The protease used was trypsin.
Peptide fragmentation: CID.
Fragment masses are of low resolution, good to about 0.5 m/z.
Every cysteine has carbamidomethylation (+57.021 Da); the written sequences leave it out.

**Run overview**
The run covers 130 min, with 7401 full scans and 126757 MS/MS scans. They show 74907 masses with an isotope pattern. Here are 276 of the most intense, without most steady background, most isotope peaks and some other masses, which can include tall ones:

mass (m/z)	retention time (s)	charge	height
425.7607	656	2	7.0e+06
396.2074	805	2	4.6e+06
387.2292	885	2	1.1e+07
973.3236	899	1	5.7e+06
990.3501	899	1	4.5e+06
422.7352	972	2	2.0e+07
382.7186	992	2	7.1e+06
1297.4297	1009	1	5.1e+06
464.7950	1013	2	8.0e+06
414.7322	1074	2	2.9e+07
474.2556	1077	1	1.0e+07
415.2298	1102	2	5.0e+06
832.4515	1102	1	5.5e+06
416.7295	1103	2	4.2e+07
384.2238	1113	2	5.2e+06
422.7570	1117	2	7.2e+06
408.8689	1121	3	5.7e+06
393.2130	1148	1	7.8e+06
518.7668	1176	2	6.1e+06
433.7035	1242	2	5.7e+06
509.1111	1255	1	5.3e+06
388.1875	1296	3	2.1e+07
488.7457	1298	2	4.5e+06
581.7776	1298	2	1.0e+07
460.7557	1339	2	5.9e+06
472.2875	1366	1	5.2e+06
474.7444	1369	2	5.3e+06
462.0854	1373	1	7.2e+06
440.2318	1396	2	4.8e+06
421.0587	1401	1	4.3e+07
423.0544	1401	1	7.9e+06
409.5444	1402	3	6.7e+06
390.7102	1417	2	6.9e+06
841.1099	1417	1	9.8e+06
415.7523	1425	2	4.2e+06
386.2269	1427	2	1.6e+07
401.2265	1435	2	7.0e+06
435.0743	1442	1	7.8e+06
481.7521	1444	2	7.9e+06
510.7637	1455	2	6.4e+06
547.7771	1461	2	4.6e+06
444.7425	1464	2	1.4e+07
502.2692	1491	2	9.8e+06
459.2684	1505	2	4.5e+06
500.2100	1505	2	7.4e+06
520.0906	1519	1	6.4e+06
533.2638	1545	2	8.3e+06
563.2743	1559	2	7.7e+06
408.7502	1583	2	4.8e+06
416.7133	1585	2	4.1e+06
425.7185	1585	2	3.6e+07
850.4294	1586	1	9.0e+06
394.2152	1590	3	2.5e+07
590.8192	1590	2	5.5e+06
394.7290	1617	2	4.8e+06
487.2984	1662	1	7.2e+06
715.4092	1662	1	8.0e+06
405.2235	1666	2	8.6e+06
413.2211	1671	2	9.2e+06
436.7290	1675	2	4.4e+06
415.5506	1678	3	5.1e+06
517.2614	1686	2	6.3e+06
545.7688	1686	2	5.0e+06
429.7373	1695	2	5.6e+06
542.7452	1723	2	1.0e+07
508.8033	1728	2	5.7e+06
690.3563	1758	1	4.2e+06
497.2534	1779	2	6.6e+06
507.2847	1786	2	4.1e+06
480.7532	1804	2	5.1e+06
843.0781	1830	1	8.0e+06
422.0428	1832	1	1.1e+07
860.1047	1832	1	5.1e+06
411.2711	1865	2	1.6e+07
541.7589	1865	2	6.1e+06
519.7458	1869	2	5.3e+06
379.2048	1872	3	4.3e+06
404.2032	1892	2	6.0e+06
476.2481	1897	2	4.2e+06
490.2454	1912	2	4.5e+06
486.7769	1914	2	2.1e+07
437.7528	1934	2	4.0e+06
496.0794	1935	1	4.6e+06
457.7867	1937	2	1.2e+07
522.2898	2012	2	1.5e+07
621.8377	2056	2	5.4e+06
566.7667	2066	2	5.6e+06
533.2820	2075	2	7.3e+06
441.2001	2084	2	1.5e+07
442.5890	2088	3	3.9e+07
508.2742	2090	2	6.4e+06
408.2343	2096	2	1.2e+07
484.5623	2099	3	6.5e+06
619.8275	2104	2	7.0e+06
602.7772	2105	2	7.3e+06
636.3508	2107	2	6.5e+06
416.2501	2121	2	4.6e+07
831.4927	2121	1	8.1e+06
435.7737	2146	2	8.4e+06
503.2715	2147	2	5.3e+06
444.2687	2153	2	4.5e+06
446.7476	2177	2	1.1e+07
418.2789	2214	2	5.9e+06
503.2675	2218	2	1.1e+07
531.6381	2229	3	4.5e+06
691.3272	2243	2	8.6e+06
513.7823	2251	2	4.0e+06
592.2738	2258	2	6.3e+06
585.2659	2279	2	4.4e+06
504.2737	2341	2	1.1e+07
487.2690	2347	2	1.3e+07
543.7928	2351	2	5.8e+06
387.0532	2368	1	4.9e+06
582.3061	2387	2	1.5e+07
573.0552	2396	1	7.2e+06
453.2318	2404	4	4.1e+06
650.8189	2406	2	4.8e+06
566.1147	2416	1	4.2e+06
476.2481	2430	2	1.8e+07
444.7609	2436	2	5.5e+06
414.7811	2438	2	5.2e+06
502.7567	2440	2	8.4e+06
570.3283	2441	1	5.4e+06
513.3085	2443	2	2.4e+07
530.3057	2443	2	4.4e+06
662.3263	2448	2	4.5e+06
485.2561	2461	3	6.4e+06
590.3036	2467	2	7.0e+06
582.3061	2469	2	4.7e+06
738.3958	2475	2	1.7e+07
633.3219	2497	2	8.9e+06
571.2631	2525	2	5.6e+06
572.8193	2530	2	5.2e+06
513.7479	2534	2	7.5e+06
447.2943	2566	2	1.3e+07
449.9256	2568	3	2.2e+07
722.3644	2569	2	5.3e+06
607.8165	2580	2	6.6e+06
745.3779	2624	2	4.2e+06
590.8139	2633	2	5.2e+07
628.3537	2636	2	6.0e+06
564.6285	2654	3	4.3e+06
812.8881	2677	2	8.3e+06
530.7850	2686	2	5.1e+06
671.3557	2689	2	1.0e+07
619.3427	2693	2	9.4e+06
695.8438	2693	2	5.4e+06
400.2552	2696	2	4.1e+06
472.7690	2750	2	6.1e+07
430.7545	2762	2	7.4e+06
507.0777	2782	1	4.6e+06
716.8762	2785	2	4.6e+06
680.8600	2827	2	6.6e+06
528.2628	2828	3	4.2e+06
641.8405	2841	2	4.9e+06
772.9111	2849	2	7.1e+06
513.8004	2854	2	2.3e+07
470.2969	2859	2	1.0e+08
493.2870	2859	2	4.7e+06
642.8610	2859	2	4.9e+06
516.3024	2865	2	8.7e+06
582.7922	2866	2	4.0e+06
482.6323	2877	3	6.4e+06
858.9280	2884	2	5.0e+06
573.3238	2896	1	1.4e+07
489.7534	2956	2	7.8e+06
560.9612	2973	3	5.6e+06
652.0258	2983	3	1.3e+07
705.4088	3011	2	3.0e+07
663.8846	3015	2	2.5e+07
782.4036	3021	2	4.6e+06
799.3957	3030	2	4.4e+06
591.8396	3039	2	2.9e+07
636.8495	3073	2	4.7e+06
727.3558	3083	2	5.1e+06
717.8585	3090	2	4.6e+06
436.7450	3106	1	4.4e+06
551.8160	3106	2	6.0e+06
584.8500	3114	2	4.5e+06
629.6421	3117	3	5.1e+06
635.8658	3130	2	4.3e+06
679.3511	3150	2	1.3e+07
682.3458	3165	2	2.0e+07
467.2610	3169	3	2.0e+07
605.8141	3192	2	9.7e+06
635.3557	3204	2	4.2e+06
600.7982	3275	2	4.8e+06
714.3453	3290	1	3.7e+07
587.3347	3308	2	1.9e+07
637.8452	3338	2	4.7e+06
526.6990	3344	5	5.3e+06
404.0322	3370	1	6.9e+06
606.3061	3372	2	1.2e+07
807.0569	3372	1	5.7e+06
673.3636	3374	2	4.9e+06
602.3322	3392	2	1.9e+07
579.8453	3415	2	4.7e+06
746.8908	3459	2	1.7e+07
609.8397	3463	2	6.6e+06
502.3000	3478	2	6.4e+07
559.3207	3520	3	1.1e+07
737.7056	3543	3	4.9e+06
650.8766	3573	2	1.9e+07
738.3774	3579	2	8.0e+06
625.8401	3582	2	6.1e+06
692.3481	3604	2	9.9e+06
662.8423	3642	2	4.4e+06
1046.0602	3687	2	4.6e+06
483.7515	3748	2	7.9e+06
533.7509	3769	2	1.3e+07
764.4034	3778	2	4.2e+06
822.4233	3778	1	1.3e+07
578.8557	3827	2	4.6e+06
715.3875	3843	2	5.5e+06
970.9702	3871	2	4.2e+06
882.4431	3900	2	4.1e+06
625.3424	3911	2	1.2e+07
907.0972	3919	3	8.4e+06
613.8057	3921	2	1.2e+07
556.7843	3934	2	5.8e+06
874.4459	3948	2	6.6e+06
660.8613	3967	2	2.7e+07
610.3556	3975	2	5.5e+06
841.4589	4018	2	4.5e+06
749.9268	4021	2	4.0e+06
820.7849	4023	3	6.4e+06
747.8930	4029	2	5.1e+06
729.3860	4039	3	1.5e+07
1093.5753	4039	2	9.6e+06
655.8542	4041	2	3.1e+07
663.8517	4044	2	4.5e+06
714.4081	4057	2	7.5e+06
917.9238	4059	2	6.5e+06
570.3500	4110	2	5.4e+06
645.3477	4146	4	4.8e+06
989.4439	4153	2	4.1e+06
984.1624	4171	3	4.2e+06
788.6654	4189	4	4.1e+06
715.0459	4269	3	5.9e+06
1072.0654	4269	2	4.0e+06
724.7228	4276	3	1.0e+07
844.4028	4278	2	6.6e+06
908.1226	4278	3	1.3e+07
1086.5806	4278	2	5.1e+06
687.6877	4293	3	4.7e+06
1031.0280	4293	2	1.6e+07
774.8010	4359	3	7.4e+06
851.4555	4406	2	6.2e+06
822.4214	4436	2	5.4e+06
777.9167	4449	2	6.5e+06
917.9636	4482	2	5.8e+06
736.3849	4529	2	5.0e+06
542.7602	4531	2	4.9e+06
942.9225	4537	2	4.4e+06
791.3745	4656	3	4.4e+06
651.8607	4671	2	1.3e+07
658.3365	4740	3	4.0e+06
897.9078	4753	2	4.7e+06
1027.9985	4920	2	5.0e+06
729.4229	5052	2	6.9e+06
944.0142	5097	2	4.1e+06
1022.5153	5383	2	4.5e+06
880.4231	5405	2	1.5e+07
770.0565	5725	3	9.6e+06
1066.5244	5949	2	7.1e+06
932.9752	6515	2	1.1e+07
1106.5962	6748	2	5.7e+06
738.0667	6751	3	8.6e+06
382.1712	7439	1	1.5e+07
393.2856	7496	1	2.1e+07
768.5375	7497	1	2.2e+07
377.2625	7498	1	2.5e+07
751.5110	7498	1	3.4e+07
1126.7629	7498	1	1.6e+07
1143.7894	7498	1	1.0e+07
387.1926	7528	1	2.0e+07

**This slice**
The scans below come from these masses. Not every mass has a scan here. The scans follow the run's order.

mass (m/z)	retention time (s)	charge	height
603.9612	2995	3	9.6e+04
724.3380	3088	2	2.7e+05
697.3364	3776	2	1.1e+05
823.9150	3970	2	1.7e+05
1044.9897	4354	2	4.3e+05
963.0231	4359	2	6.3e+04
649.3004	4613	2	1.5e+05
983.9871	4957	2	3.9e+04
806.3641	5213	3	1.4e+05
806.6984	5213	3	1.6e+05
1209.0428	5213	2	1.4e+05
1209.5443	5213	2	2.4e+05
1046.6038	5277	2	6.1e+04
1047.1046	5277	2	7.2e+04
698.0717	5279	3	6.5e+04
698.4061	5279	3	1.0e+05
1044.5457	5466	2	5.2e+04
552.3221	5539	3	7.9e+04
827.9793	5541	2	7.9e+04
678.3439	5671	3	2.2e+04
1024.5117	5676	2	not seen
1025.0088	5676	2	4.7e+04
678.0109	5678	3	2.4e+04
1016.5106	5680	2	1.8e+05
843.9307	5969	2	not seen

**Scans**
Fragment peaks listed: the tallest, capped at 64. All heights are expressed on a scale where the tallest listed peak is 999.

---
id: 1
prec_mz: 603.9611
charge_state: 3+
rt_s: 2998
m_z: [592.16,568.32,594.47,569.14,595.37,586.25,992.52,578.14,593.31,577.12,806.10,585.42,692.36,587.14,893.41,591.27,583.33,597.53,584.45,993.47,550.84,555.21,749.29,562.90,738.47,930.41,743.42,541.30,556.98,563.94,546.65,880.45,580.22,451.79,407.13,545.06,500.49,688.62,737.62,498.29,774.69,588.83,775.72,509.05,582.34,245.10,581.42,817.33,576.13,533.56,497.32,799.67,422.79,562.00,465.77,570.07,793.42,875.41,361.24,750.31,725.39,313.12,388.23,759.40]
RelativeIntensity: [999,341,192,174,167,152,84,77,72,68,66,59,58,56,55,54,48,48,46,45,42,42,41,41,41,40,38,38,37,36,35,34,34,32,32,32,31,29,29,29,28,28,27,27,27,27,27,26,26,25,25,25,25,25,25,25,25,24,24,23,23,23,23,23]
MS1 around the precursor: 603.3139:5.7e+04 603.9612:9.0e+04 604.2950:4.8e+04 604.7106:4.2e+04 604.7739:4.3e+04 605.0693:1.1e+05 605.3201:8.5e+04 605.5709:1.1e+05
Peptide call: AQDSHYDISTTMVTLK 90%
Assigned peaks:
361.24,y3
591.27,y5
692.36,y6
793.42,y7
817.33,b7
880.45,y8
930.41,b8

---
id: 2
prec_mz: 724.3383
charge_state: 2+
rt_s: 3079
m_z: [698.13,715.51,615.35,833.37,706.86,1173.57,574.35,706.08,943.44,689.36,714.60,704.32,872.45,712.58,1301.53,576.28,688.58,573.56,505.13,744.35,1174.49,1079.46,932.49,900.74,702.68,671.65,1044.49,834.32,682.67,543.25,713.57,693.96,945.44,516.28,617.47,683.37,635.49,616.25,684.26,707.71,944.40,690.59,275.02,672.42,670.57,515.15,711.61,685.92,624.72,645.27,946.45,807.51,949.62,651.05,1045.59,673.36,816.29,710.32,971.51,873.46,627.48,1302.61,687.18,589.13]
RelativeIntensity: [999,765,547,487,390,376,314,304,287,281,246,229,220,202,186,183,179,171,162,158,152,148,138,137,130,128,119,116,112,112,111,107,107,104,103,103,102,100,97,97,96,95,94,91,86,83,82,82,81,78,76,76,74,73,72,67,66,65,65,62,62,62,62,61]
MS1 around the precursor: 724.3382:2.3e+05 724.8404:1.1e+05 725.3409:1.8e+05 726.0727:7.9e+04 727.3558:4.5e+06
Peptide call: EAPAFVEQATEQQ 98%
Assigned peaks:
275.02,y2
505.13,y4
516.28,b5
576.28,y5
615.35,b6
616.25,b6 iso1
687.18,y6-NH3
704.32,y6
715.51,parent-H2O²⁺
744.35,b7
816.29,y7-NH3
833.37,y7
834.32,y7 iso1
872.45,b8
873.46,b8 iso1
932.49,y8
943.44,b9
944.40,b9 iso1
1044.49,b10
1045.59,b10 iso1
1079.46,y9
1173.57,b11
1174.49,b11 iso1
1301.53,b12
1302.61,b12 iso1

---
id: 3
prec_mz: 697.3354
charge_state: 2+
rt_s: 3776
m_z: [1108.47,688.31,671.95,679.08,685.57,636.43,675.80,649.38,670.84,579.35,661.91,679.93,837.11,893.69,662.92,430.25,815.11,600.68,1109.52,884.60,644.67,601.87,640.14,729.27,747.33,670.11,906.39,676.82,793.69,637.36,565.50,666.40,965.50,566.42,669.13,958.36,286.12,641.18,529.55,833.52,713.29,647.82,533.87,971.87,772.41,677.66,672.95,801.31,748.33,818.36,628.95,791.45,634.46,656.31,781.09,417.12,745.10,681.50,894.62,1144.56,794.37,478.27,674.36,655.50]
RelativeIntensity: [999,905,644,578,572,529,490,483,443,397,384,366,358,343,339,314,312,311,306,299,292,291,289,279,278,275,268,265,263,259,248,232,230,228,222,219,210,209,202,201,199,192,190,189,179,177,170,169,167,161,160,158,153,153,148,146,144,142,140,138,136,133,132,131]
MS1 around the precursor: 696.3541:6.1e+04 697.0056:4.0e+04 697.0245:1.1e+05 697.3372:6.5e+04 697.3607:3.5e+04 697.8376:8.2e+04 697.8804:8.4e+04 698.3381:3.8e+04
Peptide call: VWDSDVITEAMK 99%
Assigned peaks:
286.12,b2
478.27,y4
579.35,y5
647.82,y11²⁺
674.36,y6-H2O or a6
688.31,parent-H2O²⁺
791.45,y7
906.39,y8
1108.47,y10
1109.52,y10 iso1

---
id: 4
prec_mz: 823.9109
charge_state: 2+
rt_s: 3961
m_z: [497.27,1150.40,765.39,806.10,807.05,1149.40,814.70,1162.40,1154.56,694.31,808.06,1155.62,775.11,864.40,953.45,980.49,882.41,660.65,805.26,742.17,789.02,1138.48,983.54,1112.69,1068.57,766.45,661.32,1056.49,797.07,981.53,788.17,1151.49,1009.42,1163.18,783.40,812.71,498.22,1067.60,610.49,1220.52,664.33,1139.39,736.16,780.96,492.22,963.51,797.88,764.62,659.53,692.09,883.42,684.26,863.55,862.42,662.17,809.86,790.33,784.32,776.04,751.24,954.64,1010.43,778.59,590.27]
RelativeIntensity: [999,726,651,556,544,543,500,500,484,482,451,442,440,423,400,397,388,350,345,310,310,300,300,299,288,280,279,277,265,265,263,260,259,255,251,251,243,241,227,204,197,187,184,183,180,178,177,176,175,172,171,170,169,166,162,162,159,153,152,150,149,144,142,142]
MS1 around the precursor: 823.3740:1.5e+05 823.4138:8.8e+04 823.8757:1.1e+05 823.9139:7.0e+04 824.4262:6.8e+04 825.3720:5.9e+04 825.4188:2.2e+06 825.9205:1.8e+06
Peptide call: MFYEIVVAPGYTEK 90%
Assigned peaks:
684.26,b5
694.31,y6
765.39,y7
766.45,y7 iso1
783.40,b6
784.32,b6 iso1
814.70,parent-H2O²⁺
864.40,y8
882.41,b7
883.42,b7 iso1
953.45,b8
954.64,b8 iso1
963.51,y9

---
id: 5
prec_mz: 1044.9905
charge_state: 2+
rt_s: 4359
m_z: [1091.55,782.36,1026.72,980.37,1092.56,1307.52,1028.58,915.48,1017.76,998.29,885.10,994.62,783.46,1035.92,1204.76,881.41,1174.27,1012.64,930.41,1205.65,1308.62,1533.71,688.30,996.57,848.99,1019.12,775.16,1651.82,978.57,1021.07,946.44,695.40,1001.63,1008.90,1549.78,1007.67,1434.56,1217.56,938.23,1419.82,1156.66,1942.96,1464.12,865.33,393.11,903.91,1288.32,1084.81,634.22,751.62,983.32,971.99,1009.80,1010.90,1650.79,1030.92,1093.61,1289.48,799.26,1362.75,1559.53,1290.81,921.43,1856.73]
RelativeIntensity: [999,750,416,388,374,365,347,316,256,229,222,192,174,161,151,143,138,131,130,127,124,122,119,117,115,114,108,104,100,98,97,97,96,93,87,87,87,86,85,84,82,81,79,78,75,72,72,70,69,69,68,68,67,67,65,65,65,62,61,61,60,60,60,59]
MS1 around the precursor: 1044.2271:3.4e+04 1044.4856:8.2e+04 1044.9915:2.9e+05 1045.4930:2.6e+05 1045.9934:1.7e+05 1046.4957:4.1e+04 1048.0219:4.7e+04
Peptide call: SMGYTDDDLPLVSFQSVSK 99%
Assigned peaks:
695.40,y6
782.36,y7
783.46,y7 iso1
881.41,y8
885.10,b8
980.37,b9-H2O
994.62,y9
998.29,b9
1001.63,y18²⁺
1035.92,parent-H2O²⁺
1091.55,y10
1092.56,y10 iso1
1204.76,y11
1205.65,y11 iso1
1307.52,b12
1308.62,b12 iso1
1434.56,y13
1549.78,y14
1650.79,y15
1651.82,b15-H2O
1942.96,b18

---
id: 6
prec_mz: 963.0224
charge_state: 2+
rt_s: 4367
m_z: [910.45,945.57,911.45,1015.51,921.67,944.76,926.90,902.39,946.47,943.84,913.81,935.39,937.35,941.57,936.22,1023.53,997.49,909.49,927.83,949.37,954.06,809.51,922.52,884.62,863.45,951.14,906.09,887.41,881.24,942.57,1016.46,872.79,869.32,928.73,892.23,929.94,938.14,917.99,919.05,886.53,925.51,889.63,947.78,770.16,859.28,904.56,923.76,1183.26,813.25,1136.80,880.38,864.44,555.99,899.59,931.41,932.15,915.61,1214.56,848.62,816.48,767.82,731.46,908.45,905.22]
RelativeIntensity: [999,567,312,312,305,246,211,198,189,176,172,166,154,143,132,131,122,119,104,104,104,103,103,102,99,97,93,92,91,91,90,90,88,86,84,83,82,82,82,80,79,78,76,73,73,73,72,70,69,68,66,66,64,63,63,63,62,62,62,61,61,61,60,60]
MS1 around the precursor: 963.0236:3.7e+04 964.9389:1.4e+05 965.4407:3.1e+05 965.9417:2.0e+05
Peptide call: IVQSMTELIPGLQGDVPK 90%
Assigned peaks:
813.25,y8
902.39,b8
910.45,y9
911.45,y9 iso1
954.06,parent-H2O²⁺
997.49,b9-H2O
1015.51,b9
1016.46,b9 iso1
1023.53,y10
1136.80,y11

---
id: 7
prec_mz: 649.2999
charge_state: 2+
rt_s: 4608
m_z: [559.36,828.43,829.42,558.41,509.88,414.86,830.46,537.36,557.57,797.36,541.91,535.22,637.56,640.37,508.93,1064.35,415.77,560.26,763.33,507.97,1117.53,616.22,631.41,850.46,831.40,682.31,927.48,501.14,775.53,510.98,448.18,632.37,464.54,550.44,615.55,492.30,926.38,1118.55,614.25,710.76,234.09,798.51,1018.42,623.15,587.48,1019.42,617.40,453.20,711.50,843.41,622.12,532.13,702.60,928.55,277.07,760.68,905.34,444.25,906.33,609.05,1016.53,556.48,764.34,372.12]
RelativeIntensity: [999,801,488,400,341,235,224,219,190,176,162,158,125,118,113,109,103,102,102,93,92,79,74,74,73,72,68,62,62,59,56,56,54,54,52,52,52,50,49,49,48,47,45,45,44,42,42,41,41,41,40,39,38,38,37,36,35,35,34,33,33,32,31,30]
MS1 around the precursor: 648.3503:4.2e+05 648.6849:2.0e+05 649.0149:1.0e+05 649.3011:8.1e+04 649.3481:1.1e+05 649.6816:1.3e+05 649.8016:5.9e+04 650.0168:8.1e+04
Peptide call: [Gln->pyro-Glu]-QIFEDFSDVSK 90%
Assigned peaks:
234.09,y2
372.12,b3
448.18,y4
501.14,b4
535.22,y5
537.36,y9²⁺
616.22,b5
617.40,b5 iso1
640.37,parent-H2O²⁺
682.31,y6
763.33,b6
764.34,b6 iso1
797.36,y7
798.51,y7 iso1
850.46,b7
926.38,y8
1064.35,b9

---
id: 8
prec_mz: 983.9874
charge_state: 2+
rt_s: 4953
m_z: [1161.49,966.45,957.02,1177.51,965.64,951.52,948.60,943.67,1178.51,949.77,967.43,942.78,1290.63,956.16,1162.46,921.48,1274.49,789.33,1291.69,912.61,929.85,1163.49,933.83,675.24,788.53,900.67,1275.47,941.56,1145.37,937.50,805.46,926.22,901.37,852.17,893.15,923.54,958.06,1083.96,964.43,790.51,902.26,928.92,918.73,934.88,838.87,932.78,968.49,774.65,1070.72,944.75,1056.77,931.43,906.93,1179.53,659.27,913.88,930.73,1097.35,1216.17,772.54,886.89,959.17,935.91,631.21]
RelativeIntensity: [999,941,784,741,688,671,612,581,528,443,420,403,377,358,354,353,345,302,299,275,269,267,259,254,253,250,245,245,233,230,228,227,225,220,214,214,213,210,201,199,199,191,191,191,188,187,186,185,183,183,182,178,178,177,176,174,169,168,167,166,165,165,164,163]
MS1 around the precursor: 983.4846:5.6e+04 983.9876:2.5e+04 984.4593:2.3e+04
Peptide call: LGNFMILPNM[Oxidation]ESIDDIK with an M+1 precursor 50%
Assigned peaks:
659.27,b6-NH3
772.54,b7-NH3
789.33,b7
790.51,b7 iso1
966.45,y8
967.43,y8 iso1
1177.51,y10
1178.51,y10 iso1
1290.63,y11
1291.69,y11 iso1

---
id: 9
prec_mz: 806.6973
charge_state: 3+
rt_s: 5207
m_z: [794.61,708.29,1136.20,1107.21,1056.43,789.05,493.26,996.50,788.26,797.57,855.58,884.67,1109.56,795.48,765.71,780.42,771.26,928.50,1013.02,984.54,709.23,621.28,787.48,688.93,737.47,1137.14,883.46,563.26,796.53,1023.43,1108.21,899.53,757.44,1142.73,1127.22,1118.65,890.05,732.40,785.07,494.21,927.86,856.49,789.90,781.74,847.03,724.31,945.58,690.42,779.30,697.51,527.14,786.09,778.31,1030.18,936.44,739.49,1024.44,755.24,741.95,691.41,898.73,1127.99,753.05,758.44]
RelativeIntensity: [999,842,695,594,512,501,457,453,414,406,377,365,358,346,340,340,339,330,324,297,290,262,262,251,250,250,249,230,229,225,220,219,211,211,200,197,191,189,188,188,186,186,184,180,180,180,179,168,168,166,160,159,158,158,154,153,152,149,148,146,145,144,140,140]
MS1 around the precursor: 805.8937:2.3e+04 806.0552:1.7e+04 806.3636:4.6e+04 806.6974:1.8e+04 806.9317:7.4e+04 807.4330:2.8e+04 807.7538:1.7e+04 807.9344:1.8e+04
Peptide call: GFSTGLSYMYSSLSEVSQWCK with an M+1 precursor 99%
Assigned peaks:
493.26,y3
494.21,y3 iso1
563.26,b6
621.28,y4
708.29,y5
709.23,y5 iso1
737.47,y12²⁺
855.58,b16²⁺
884.67,y14²⁺
927.86,y15²⁺
936.44,y7
984.54,y16²⁺
1013.02,y17²⁺
1023.43,y8
1024.44,y8 iso1
1056.43,b19²⁺
1107.21,y19²⁺
1136.20,b20²⁺

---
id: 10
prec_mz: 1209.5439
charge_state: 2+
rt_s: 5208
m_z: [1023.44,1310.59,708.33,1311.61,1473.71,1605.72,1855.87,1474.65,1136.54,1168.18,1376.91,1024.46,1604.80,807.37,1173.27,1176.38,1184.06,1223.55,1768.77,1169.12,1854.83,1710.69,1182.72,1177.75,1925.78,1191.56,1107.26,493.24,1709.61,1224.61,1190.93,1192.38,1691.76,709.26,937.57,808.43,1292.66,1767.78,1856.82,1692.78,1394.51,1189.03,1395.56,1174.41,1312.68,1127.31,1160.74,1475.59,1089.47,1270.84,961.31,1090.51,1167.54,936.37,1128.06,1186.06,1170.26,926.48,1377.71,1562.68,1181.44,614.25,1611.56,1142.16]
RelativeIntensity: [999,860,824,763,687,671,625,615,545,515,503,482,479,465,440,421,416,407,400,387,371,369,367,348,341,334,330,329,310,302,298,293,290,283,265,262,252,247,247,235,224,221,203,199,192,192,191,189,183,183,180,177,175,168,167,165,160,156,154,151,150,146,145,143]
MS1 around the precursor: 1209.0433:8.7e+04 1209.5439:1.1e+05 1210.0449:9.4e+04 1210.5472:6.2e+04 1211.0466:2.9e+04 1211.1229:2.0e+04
Peptide call: GFSTGLSYMYSSLSEVSQWCK with an M+1 precursor 99%
Assigned peaks:
493.24,y3
708.33,y5
709.26,y5 iso1
807.37,y6
808.43,y6 iso1
926.48,b9-H2O
936.37,y7
1023.44,y8
1024.46,y8 iso1
1089.47,b10-H2O
1107.26,y19²⁺
1136.54,y9
1223.55,y10
1224.61,y10 iso1
1292.66,y11-H2O
1310.59,y11
1311.61,y11 iso1
1394.51,b13
1395.56,b13 iso1
1473.71,y12
1474.65,y12 iso1
1604.80,y13
1691.76,b16-H2O
1692.78,b16-H2O iso1
1767.78,y14
1854.83,y15

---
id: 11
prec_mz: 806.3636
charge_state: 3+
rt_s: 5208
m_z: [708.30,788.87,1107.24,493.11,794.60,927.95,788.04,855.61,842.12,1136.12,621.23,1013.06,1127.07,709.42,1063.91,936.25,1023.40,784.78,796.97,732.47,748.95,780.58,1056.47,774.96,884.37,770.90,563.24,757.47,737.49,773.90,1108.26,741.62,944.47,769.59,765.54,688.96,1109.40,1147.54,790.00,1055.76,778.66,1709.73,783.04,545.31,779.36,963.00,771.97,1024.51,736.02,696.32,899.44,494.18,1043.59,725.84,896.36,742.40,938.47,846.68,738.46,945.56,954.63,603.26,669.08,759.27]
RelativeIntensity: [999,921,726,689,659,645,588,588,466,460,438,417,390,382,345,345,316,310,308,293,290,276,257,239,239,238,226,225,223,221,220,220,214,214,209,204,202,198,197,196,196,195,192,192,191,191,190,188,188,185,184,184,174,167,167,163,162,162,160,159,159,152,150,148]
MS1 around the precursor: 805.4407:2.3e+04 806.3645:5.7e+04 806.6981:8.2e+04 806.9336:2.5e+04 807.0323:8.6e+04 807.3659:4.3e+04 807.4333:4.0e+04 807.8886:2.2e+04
Peptide call: GFSTGLSYMYSSLSEVSQWCK 99%
Assigned peaks:
493.11,y3
494.18,y3 iso1
545.31,b10-H2O²⁺ or b6-H2O
563.24,b6
603.26,y4-H2O or y10-H2O²⁺
621.23,y4
688.96,b13-H2O²⁺
708.30,y5
709.42,y5 iso1
732.47,b14-H2O²⁺
737.49,y12²⁺
741.62,b14²⁺
796.97,b15-H2O²⁺
855.61,b16²⁺
884.37,y14²⁺
927.95,y15²⁺
936.25,y7
944.47,b9
945.56,b9 iso1
963.00,b18²⁺
1013.06,y17²⁺
1023.40,y8
1024.51,y8 iso1
1056.47,b19²⁺
1063.91,y18²⁺
1107.24,y19²⁺ or b10
1127.07,b20-H2O²⁺
1136.12,b20²⁺
1709.73,b16

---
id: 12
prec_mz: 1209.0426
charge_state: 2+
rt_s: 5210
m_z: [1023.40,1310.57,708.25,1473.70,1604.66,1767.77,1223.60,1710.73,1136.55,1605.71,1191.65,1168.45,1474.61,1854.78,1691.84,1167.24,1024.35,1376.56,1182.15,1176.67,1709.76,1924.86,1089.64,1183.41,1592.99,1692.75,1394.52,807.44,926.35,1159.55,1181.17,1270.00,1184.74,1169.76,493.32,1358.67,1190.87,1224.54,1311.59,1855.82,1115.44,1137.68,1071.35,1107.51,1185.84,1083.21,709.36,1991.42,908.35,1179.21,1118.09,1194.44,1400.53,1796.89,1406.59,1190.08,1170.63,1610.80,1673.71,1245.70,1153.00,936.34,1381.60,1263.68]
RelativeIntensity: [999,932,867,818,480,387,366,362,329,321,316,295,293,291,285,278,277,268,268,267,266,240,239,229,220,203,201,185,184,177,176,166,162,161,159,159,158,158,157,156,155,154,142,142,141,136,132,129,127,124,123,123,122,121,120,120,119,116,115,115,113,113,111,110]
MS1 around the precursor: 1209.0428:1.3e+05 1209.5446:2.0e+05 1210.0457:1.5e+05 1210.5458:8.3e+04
The same neutral mass as scan 11, in a different charge state and at about the same time. The peaks in common include that scan's b16, y3, y5, y7 and y8.
Peptide call: GFSTGLSYMYSSLSEVSQWCK 99%
Assigned peaks:
493.32,y3
708.25,y5
709.36,y5 iso1
807.44,y6
926.35,b9-H2O
936.34,y7
1023.40,y8
1024.35,y8 iso1
1107.51,b10
1136.55,y9
1137.68,y9 iso1
1194.44,b11
1223.60,y10
1224.54,y10 iso1
1310.57,y11
1311.59,y11 iso1
1376.56,b13-H2O
1394.52,b13
1473.70,y12
1474.61,y12 iso1
1604.66,y13
1605.71,y13 iso1
1610.80,b15
1691.84,b16-H2O
1692.75,b16-H2O iso1
1709.76,b16
1767.77,y14
1796.89,b17
1854.78,y15
1855.82,y15 iso1
1924.86,b18

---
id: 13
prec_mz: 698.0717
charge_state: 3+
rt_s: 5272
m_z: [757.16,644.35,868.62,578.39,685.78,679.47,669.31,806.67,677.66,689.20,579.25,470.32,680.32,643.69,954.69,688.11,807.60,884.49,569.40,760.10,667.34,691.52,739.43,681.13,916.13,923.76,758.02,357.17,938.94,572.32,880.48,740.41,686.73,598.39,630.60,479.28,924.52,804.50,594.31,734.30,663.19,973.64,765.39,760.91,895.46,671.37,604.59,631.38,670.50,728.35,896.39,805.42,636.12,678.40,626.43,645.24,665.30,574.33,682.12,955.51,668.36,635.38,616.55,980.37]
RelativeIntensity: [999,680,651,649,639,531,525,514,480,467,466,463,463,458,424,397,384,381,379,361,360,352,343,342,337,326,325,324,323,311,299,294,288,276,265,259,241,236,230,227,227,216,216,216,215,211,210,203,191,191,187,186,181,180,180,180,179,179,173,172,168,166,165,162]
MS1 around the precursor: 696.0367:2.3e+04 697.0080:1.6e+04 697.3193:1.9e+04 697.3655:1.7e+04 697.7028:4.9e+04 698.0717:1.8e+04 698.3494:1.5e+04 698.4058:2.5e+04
Peptide call: AINVDILGVELAGSAAQLPLK 99%
Assigned peaks:
357.17,y3
470.32,y4
569.40,b11²⁺
598.39,y5
626.43,b6
669.31,y6
670.50,y6 iso1
677.66,y14²⁺
734.30,y15²⁺
739.43,b7
868.62,b18²⁺
884.49,y9
895.46,b9
954.69,y19²⁺
973.64,b20²⁺

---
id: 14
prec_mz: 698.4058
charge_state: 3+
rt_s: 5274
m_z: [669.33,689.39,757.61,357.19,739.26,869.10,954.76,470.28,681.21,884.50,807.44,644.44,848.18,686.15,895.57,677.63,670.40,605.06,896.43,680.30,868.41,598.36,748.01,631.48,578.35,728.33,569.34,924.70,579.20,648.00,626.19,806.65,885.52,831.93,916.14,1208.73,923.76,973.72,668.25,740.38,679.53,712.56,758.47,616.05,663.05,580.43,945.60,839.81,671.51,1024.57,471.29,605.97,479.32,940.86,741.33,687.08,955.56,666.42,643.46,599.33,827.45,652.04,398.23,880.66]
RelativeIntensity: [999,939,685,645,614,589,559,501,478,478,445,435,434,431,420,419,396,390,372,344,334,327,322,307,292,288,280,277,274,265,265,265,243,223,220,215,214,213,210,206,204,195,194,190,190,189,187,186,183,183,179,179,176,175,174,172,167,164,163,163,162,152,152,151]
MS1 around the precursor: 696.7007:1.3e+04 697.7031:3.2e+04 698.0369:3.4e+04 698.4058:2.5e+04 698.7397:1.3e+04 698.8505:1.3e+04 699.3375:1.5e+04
Peptide call: AINVDILGVELAGSAAQLPLK with an M+1 precursor 99%
Assigned peaks:
357.19,y3
398.23,b4
470.28,y4
471.29,y4 iso1
569.34,b11²⁺
598.36,y5
605.06,b12²⁺
626.19,b6
669.33,y6
670.40,y6 iso1
677.63,y14²⁺
712.56,b15²⁺
739.26,b7 or b16-H2O²⁺
740.38,y7
748.01,b16²⁺
827.45,y8
848.18,y17²⁺
868.41,b18²⁺
884.50,y9
885.52,y9 iso1
895.57,b9
945.60,y19-H2O²⁺
954.76,y19²⁺
973.72,b20²⁺
1024.57,b10
1208.73,b12

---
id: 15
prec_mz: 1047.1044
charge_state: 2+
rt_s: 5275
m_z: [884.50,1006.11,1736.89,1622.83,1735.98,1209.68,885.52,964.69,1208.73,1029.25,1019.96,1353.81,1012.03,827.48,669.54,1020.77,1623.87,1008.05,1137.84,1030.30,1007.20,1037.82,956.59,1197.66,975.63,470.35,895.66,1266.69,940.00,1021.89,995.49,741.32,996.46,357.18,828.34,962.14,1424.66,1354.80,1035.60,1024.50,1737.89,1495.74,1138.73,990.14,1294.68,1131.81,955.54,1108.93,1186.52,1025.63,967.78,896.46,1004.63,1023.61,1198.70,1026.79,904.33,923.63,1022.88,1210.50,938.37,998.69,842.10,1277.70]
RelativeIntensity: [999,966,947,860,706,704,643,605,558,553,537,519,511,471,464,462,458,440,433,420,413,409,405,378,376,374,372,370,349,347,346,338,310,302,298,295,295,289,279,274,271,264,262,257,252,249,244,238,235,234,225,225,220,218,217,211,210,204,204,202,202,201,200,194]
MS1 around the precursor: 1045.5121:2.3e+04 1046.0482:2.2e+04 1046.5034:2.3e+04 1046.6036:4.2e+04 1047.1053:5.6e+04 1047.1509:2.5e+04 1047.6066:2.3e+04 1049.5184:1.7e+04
Peptide call: AINVDILGVELAGSAAQLPLK with an M+1 precursor 75%; AIN[Deamidated]VDILGVELAGSAAQLPLK 10%
Either deamidation, or the instrument picked a heavier isotope.
Assigned peaks, taking the likeliest candidate:
357.18,y3
470.35,y4
669.54,y6
827.48,y8
828.34,y8 iso1
884.50,y9
885.52,y9 iso1
895.66,b9
955.54,y10
1024.50,b10
1037.82,parent-H2O²⁺
1197.66,y12
1198.70,y12 iso1
1208.73,b12
1353.81,y14
1354.80,y14 iso1
1622.83,b17
1623.87,b17 iso1
1735.98,b18

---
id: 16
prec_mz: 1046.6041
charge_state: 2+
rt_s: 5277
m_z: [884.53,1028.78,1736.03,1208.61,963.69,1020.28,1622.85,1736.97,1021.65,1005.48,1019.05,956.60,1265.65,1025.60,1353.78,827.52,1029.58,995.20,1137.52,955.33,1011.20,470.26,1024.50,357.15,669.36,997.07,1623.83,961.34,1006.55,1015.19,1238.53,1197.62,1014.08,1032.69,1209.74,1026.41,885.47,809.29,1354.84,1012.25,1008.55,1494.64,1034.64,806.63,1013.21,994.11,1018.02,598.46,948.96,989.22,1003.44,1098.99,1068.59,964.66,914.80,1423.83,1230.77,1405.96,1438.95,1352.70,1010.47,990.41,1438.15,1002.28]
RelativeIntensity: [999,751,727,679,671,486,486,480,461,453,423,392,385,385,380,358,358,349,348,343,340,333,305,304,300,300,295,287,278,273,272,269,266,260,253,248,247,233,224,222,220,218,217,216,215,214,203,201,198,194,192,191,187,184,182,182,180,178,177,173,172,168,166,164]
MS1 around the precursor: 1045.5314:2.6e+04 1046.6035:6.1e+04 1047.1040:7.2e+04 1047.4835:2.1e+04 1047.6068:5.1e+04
Same neutral mass as scan 13, at another charge and at about the same time. Recurring here: scan 13's y3, y4, y5, y6 and y9.
Peptide call: AINVDILGVELAGSAAQLPLK 99%
Assigned peaks:
357.15,y3
470.26,y4
598.46,y5
669.36,y6
827.52,y8
884.53,y9
885.47,y9 iso1
955.33,y10
1011.20,y20²⁺
1024.50,b10
1068.59,y11
1137.52,b11
1197.62,y12
1208.61,b12
1209.74,b12 iso1
1265.65,b13
1352.70,b14
1353.78,y14
1354.84,y14 iso1
1423.83,b15
1494.64,b16
1622.85,b17
1623.83,b17 iso1
1736.03,b18
1736.97,b18 iso1

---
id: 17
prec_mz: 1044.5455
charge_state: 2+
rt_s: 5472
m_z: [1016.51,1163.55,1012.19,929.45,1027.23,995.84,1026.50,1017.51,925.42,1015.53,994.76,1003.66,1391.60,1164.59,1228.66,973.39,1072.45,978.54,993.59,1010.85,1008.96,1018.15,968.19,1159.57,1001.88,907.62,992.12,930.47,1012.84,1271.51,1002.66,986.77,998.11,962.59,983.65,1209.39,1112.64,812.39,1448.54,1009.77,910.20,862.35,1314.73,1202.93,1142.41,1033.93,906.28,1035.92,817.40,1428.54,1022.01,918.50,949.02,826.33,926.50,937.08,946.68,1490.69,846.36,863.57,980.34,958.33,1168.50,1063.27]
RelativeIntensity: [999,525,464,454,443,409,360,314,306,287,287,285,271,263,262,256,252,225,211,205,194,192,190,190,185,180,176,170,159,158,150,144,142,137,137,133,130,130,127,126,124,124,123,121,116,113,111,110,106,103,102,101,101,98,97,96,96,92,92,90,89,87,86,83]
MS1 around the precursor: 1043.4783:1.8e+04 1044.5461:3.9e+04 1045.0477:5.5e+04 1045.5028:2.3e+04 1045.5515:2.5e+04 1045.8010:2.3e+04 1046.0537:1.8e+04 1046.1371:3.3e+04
Peptide call: ELLELVDIFSPNETELAR 90%
Assigned peaks:
812.39,b7
925.42,b8
926.50,b8 iso1
929.45,y8
930.47,y8 iso1
1016.51,y9
1017.51,y9 iso1
1072.45,b9
1159.57,b10
1163.55,y10
1164.59,y10 iso1
1391.60,y12
1490.69,y13

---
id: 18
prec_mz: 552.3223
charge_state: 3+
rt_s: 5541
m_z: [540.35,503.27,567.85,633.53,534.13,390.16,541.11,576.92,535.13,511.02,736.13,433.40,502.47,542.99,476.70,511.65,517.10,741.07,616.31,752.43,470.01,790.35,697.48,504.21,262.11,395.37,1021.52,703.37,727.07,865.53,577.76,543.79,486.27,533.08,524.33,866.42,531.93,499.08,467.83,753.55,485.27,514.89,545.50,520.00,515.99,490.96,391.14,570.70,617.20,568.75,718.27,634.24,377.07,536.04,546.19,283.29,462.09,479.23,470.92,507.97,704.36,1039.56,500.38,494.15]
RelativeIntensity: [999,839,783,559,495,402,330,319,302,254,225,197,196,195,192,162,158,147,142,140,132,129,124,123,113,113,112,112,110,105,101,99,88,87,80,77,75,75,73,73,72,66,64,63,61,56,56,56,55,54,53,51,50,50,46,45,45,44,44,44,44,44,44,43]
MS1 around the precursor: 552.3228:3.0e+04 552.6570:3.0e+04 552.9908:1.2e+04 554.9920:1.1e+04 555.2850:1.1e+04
Peptide call: SPPLPFLLSSLLQSR 99%
Assigned peaks:
262.11,y2
390.16,y3
391.14,y3 iso1
433.40,b8²⁺
467.83,b9-H2O²⁺
476.70,b9²⁺
485.27,y4-H2O
486.27,y4-NH3
503.27,y4
504.21,y4 iso1
567.85,b11-H2O²⁺
576.92,b11²⁺
616.31,y5
617.20,y5 iso1
633.53,b12²⁺
697.48,b13²⁺
703.37,y6
704.36,y6 iso1
727.07,y13-H2O²⁺
736.13,y13²⁺
741.07,b14²⁺
752.43,b7
753.55,b7 iso1
790.35,y7
865.53,b8
1021.52,b10-H2O
1039.56,b10

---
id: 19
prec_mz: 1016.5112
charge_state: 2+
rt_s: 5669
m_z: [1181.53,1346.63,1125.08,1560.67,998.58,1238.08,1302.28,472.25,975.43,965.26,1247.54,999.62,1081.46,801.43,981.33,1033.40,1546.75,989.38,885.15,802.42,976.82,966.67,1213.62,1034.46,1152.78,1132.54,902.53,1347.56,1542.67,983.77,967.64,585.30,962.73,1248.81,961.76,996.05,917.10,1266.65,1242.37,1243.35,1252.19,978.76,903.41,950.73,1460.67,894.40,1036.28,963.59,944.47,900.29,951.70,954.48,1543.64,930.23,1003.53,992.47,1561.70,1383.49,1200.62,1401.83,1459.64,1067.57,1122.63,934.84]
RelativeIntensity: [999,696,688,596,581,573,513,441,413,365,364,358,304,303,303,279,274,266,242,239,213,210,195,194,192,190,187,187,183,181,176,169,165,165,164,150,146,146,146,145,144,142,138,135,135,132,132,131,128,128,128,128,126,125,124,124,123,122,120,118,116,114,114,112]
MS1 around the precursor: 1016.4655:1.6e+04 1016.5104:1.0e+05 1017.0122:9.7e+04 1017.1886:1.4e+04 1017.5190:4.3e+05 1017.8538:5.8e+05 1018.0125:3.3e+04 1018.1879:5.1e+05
Peptide call: EDGLASIVDVMTSELPVEK 99%
Assigned peaks:
472.25,y4
585.30,y5
801.43,y7
894.40,y17²⁺
900.29,b9
902.53,y8
903.41,y8 iso1
1033.40,y9
1034.46,y9 iso1
1132.54,y10
1213.62,b12-H2O
1247.54,y11
1346.63,y12
1347.56,y12 iso1
1459.64,y13
1542.67,b15-H2O
1543.64,b15-H2O iso1
1546.75,y14
1560.67,b15
1561.70,b15 iso1

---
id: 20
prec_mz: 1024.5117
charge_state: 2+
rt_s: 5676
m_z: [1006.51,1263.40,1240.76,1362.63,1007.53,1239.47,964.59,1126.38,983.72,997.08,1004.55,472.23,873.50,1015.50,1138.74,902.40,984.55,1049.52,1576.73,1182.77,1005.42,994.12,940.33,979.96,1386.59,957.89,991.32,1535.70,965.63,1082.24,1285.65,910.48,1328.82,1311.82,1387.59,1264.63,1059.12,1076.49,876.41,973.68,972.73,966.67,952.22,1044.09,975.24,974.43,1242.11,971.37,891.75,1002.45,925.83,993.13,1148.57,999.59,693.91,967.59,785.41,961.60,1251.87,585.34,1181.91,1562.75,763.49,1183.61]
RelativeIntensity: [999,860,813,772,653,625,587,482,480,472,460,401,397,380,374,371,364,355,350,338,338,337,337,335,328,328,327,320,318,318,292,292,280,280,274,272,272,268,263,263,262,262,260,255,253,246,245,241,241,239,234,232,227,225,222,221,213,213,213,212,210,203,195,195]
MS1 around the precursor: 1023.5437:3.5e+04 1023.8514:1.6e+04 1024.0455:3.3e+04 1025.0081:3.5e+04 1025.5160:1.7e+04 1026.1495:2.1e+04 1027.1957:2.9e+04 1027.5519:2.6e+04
Against scan 19, this peptide measures about 16.00 Da heavier. The peaks in common include that scan's y4, y5 and y8. Shifted by that mass: that scan's b15 to 1576.73, y9 to 1049.52, y10 to 1148.57, y11 to 1263.40, y12 to 1362.63.
Peptide call: EDGLASIVDVM[Oxidation]TSELPVEK 99%
Assigned peaks:
472.23,y4
585.34,y5
785.41,b8
902.40,y8
999.59,b10
1015.50,parent-H2O²⁺
1049.52,y9
1148.57,y10
1263.40,y11
1362.63,y12
1562.75,y14
1576.73,b15

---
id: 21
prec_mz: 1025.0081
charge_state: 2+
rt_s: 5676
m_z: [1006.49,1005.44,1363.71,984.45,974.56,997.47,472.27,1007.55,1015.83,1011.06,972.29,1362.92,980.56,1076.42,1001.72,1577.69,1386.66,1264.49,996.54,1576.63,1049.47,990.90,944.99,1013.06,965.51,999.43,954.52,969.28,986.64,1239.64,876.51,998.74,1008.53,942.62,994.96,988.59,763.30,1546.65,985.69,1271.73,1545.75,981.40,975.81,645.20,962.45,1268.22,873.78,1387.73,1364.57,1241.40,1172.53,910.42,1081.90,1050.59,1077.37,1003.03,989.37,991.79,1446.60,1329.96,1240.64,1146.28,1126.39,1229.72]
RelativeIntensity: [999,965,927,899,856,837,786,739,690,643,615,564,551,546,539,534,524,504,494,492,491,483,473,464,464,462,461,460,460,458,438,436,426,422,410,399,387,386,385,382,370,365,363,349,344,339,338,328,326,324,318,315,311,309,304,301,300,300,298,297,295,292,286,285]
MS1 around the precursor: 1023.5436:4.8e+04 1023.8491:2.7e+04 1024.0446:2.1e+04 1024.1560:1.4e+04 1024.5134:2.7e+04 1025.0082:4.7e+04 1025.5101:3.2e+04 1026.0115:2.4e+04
Peptide call: EDGLASIVDVM[Oxidation]TSELPVEK with an M+1 precursor 40%
Assigned peaks:
472.27,y4
999.43,b10
1015.83,parent-H2O²⁺
1049.47,y9
1050.59,y9 iso1
1146.28,b11
1229.72,b12-H2O
1446.60,b14-NH3
1576.63,b15
1577.69,b15 iso1

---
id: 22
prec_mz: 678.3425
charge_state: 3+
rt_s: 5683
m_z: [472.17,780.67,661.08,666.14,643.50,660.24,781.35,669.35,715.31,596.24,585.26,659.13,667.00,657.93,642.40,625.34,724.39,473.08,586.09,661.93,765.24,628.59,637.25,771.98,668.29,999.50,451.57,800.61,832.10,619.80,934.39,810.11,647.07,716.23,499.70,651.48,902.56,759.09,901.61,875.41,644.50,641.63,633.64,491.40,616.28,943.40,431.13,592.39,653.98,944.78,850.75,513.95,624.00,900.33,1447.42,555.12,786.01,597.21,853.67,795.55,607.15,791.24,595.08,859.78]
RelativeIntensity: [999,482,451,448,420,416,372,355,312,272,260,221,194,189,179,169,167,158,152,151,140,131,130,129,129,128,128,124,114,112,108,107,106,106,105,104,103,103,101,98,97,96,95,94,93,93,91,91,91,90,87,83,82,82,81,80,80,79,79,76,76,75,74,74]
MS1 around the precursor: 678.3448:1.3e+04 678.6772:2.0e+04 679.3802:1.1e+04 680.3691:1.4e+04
Peptide call: EDGLASIVDVMTSELPVEK with an M+1 precursor 85%
Assigned peaks:
472.17,y4
473.08,y4 iso1
491.40,b10-H2O²⁺
585.26,y5
607.15,b12-H2O²⁺
616.28,b12²⁺
660.24,b13²⁺
668.29,b7-H2O
715.31,b14-H2O²⁺
724.39,b14²⁺
771.98,b15-H2O²⁺
780.67,b15²⁺
900.33,b9
902.56,y8
999.50,b10

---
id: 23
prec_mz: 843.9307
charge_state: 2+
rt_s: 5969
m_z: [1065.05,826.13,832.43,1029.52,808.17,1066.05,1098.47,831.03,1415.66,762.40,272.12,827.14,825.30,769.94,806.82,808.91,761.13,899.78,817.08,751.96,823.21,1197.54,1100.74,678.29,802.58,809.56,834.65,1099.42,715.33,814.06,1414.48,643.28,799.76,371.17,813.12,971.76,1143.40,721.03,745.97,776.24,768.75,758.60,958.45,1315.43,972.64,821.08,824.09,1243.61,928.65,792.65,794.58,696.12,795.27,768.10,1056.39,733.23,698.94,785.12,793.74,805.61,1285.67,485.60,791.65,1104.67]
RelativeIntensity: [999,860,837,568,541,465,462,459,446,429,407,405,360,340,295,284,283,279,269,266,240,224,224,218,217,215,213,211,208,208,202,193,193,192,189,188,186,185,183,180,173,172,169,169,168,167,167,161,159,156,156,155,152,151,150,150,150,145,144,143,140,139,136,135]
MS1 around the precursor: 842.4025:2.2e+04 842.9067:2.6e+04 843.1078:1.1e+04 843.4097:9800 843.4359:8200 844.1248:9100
Peptide call: LLDFVCLFCFVPR with an M+1 precursor 60%
Assigned peaks:
272.12,y2
371.17,y3
678.29,y5
825.30,y6
834.65,parent-H2O²⁺
1098.47,y8
1099.42,y8 iso1
1197.54,y9
1315.43,b10

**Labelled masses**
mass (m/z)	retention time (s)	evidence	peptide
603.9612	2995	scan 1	AQDSHYDISTTMVTLK
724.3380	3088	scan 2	EAPAFVEQATEQQ
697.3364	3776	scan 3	VWDSDVITEAMK
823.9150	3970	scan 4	MFYEIVVAPGYTEK
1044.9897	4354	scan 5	SMGYTDDDLPLVSFQSVSK
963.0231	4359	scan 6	IVQSMTELIPGLQGDVPK
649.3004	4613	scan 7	[Gln->pyro-Glu]-QIFEDFSDVSK
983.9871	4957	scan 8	LGNFMILPNM[Oxidation]ESIDDIK with an M+1 precursor (uncertain)
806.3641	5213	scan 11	GFSTGLSYMYSSLSEVSQWCK
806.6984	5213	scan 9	GFSTGLSYMYSSLSEVSQWCK with an M+1 precursor
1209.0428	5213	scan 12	GFSTGLSYMYSSLSEVSQWCK
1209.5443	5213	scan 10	GFSTGLSYMYSSLSEVSQWCK with an M+1 precursor
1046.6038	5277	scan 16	AINVDILGVELAGSAAQLPLK
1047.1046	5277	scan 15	AINVDILGVELAGSAAQLPLK with an M+1 precursor (uncertain)
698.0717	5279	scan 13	AINVDILGVELAGSAAQLPLK
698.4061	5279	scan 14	AINVDILGVELAGSAAQLPLK with an M+1 precursor
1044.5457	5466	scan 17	ELLELVDIFSPNETELAR
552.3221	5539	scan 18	SPPLPFLLSSLLQSR
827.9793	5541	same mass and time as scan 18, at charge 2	SPPLPFLLSSLLQSR
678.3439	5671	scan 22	EDGLASIVDVMTSELPVEK with an M+1 precursor
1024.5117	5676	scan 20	EDGLASIVDVM[Oxidation]TSELPVEK
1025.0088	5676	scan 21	EDGLASIVDVM[Oxidation]TSELPVEK with an M+1 precursor (only a guess)
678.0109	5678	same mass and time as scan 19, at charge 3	EDGLASIVDVMTSELPVEK
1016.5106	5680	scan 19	EDGLASIVDVMTSELPVEK
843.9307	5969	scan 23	LLDFVCLFCFVPR with an M+1 precursor (uncertain)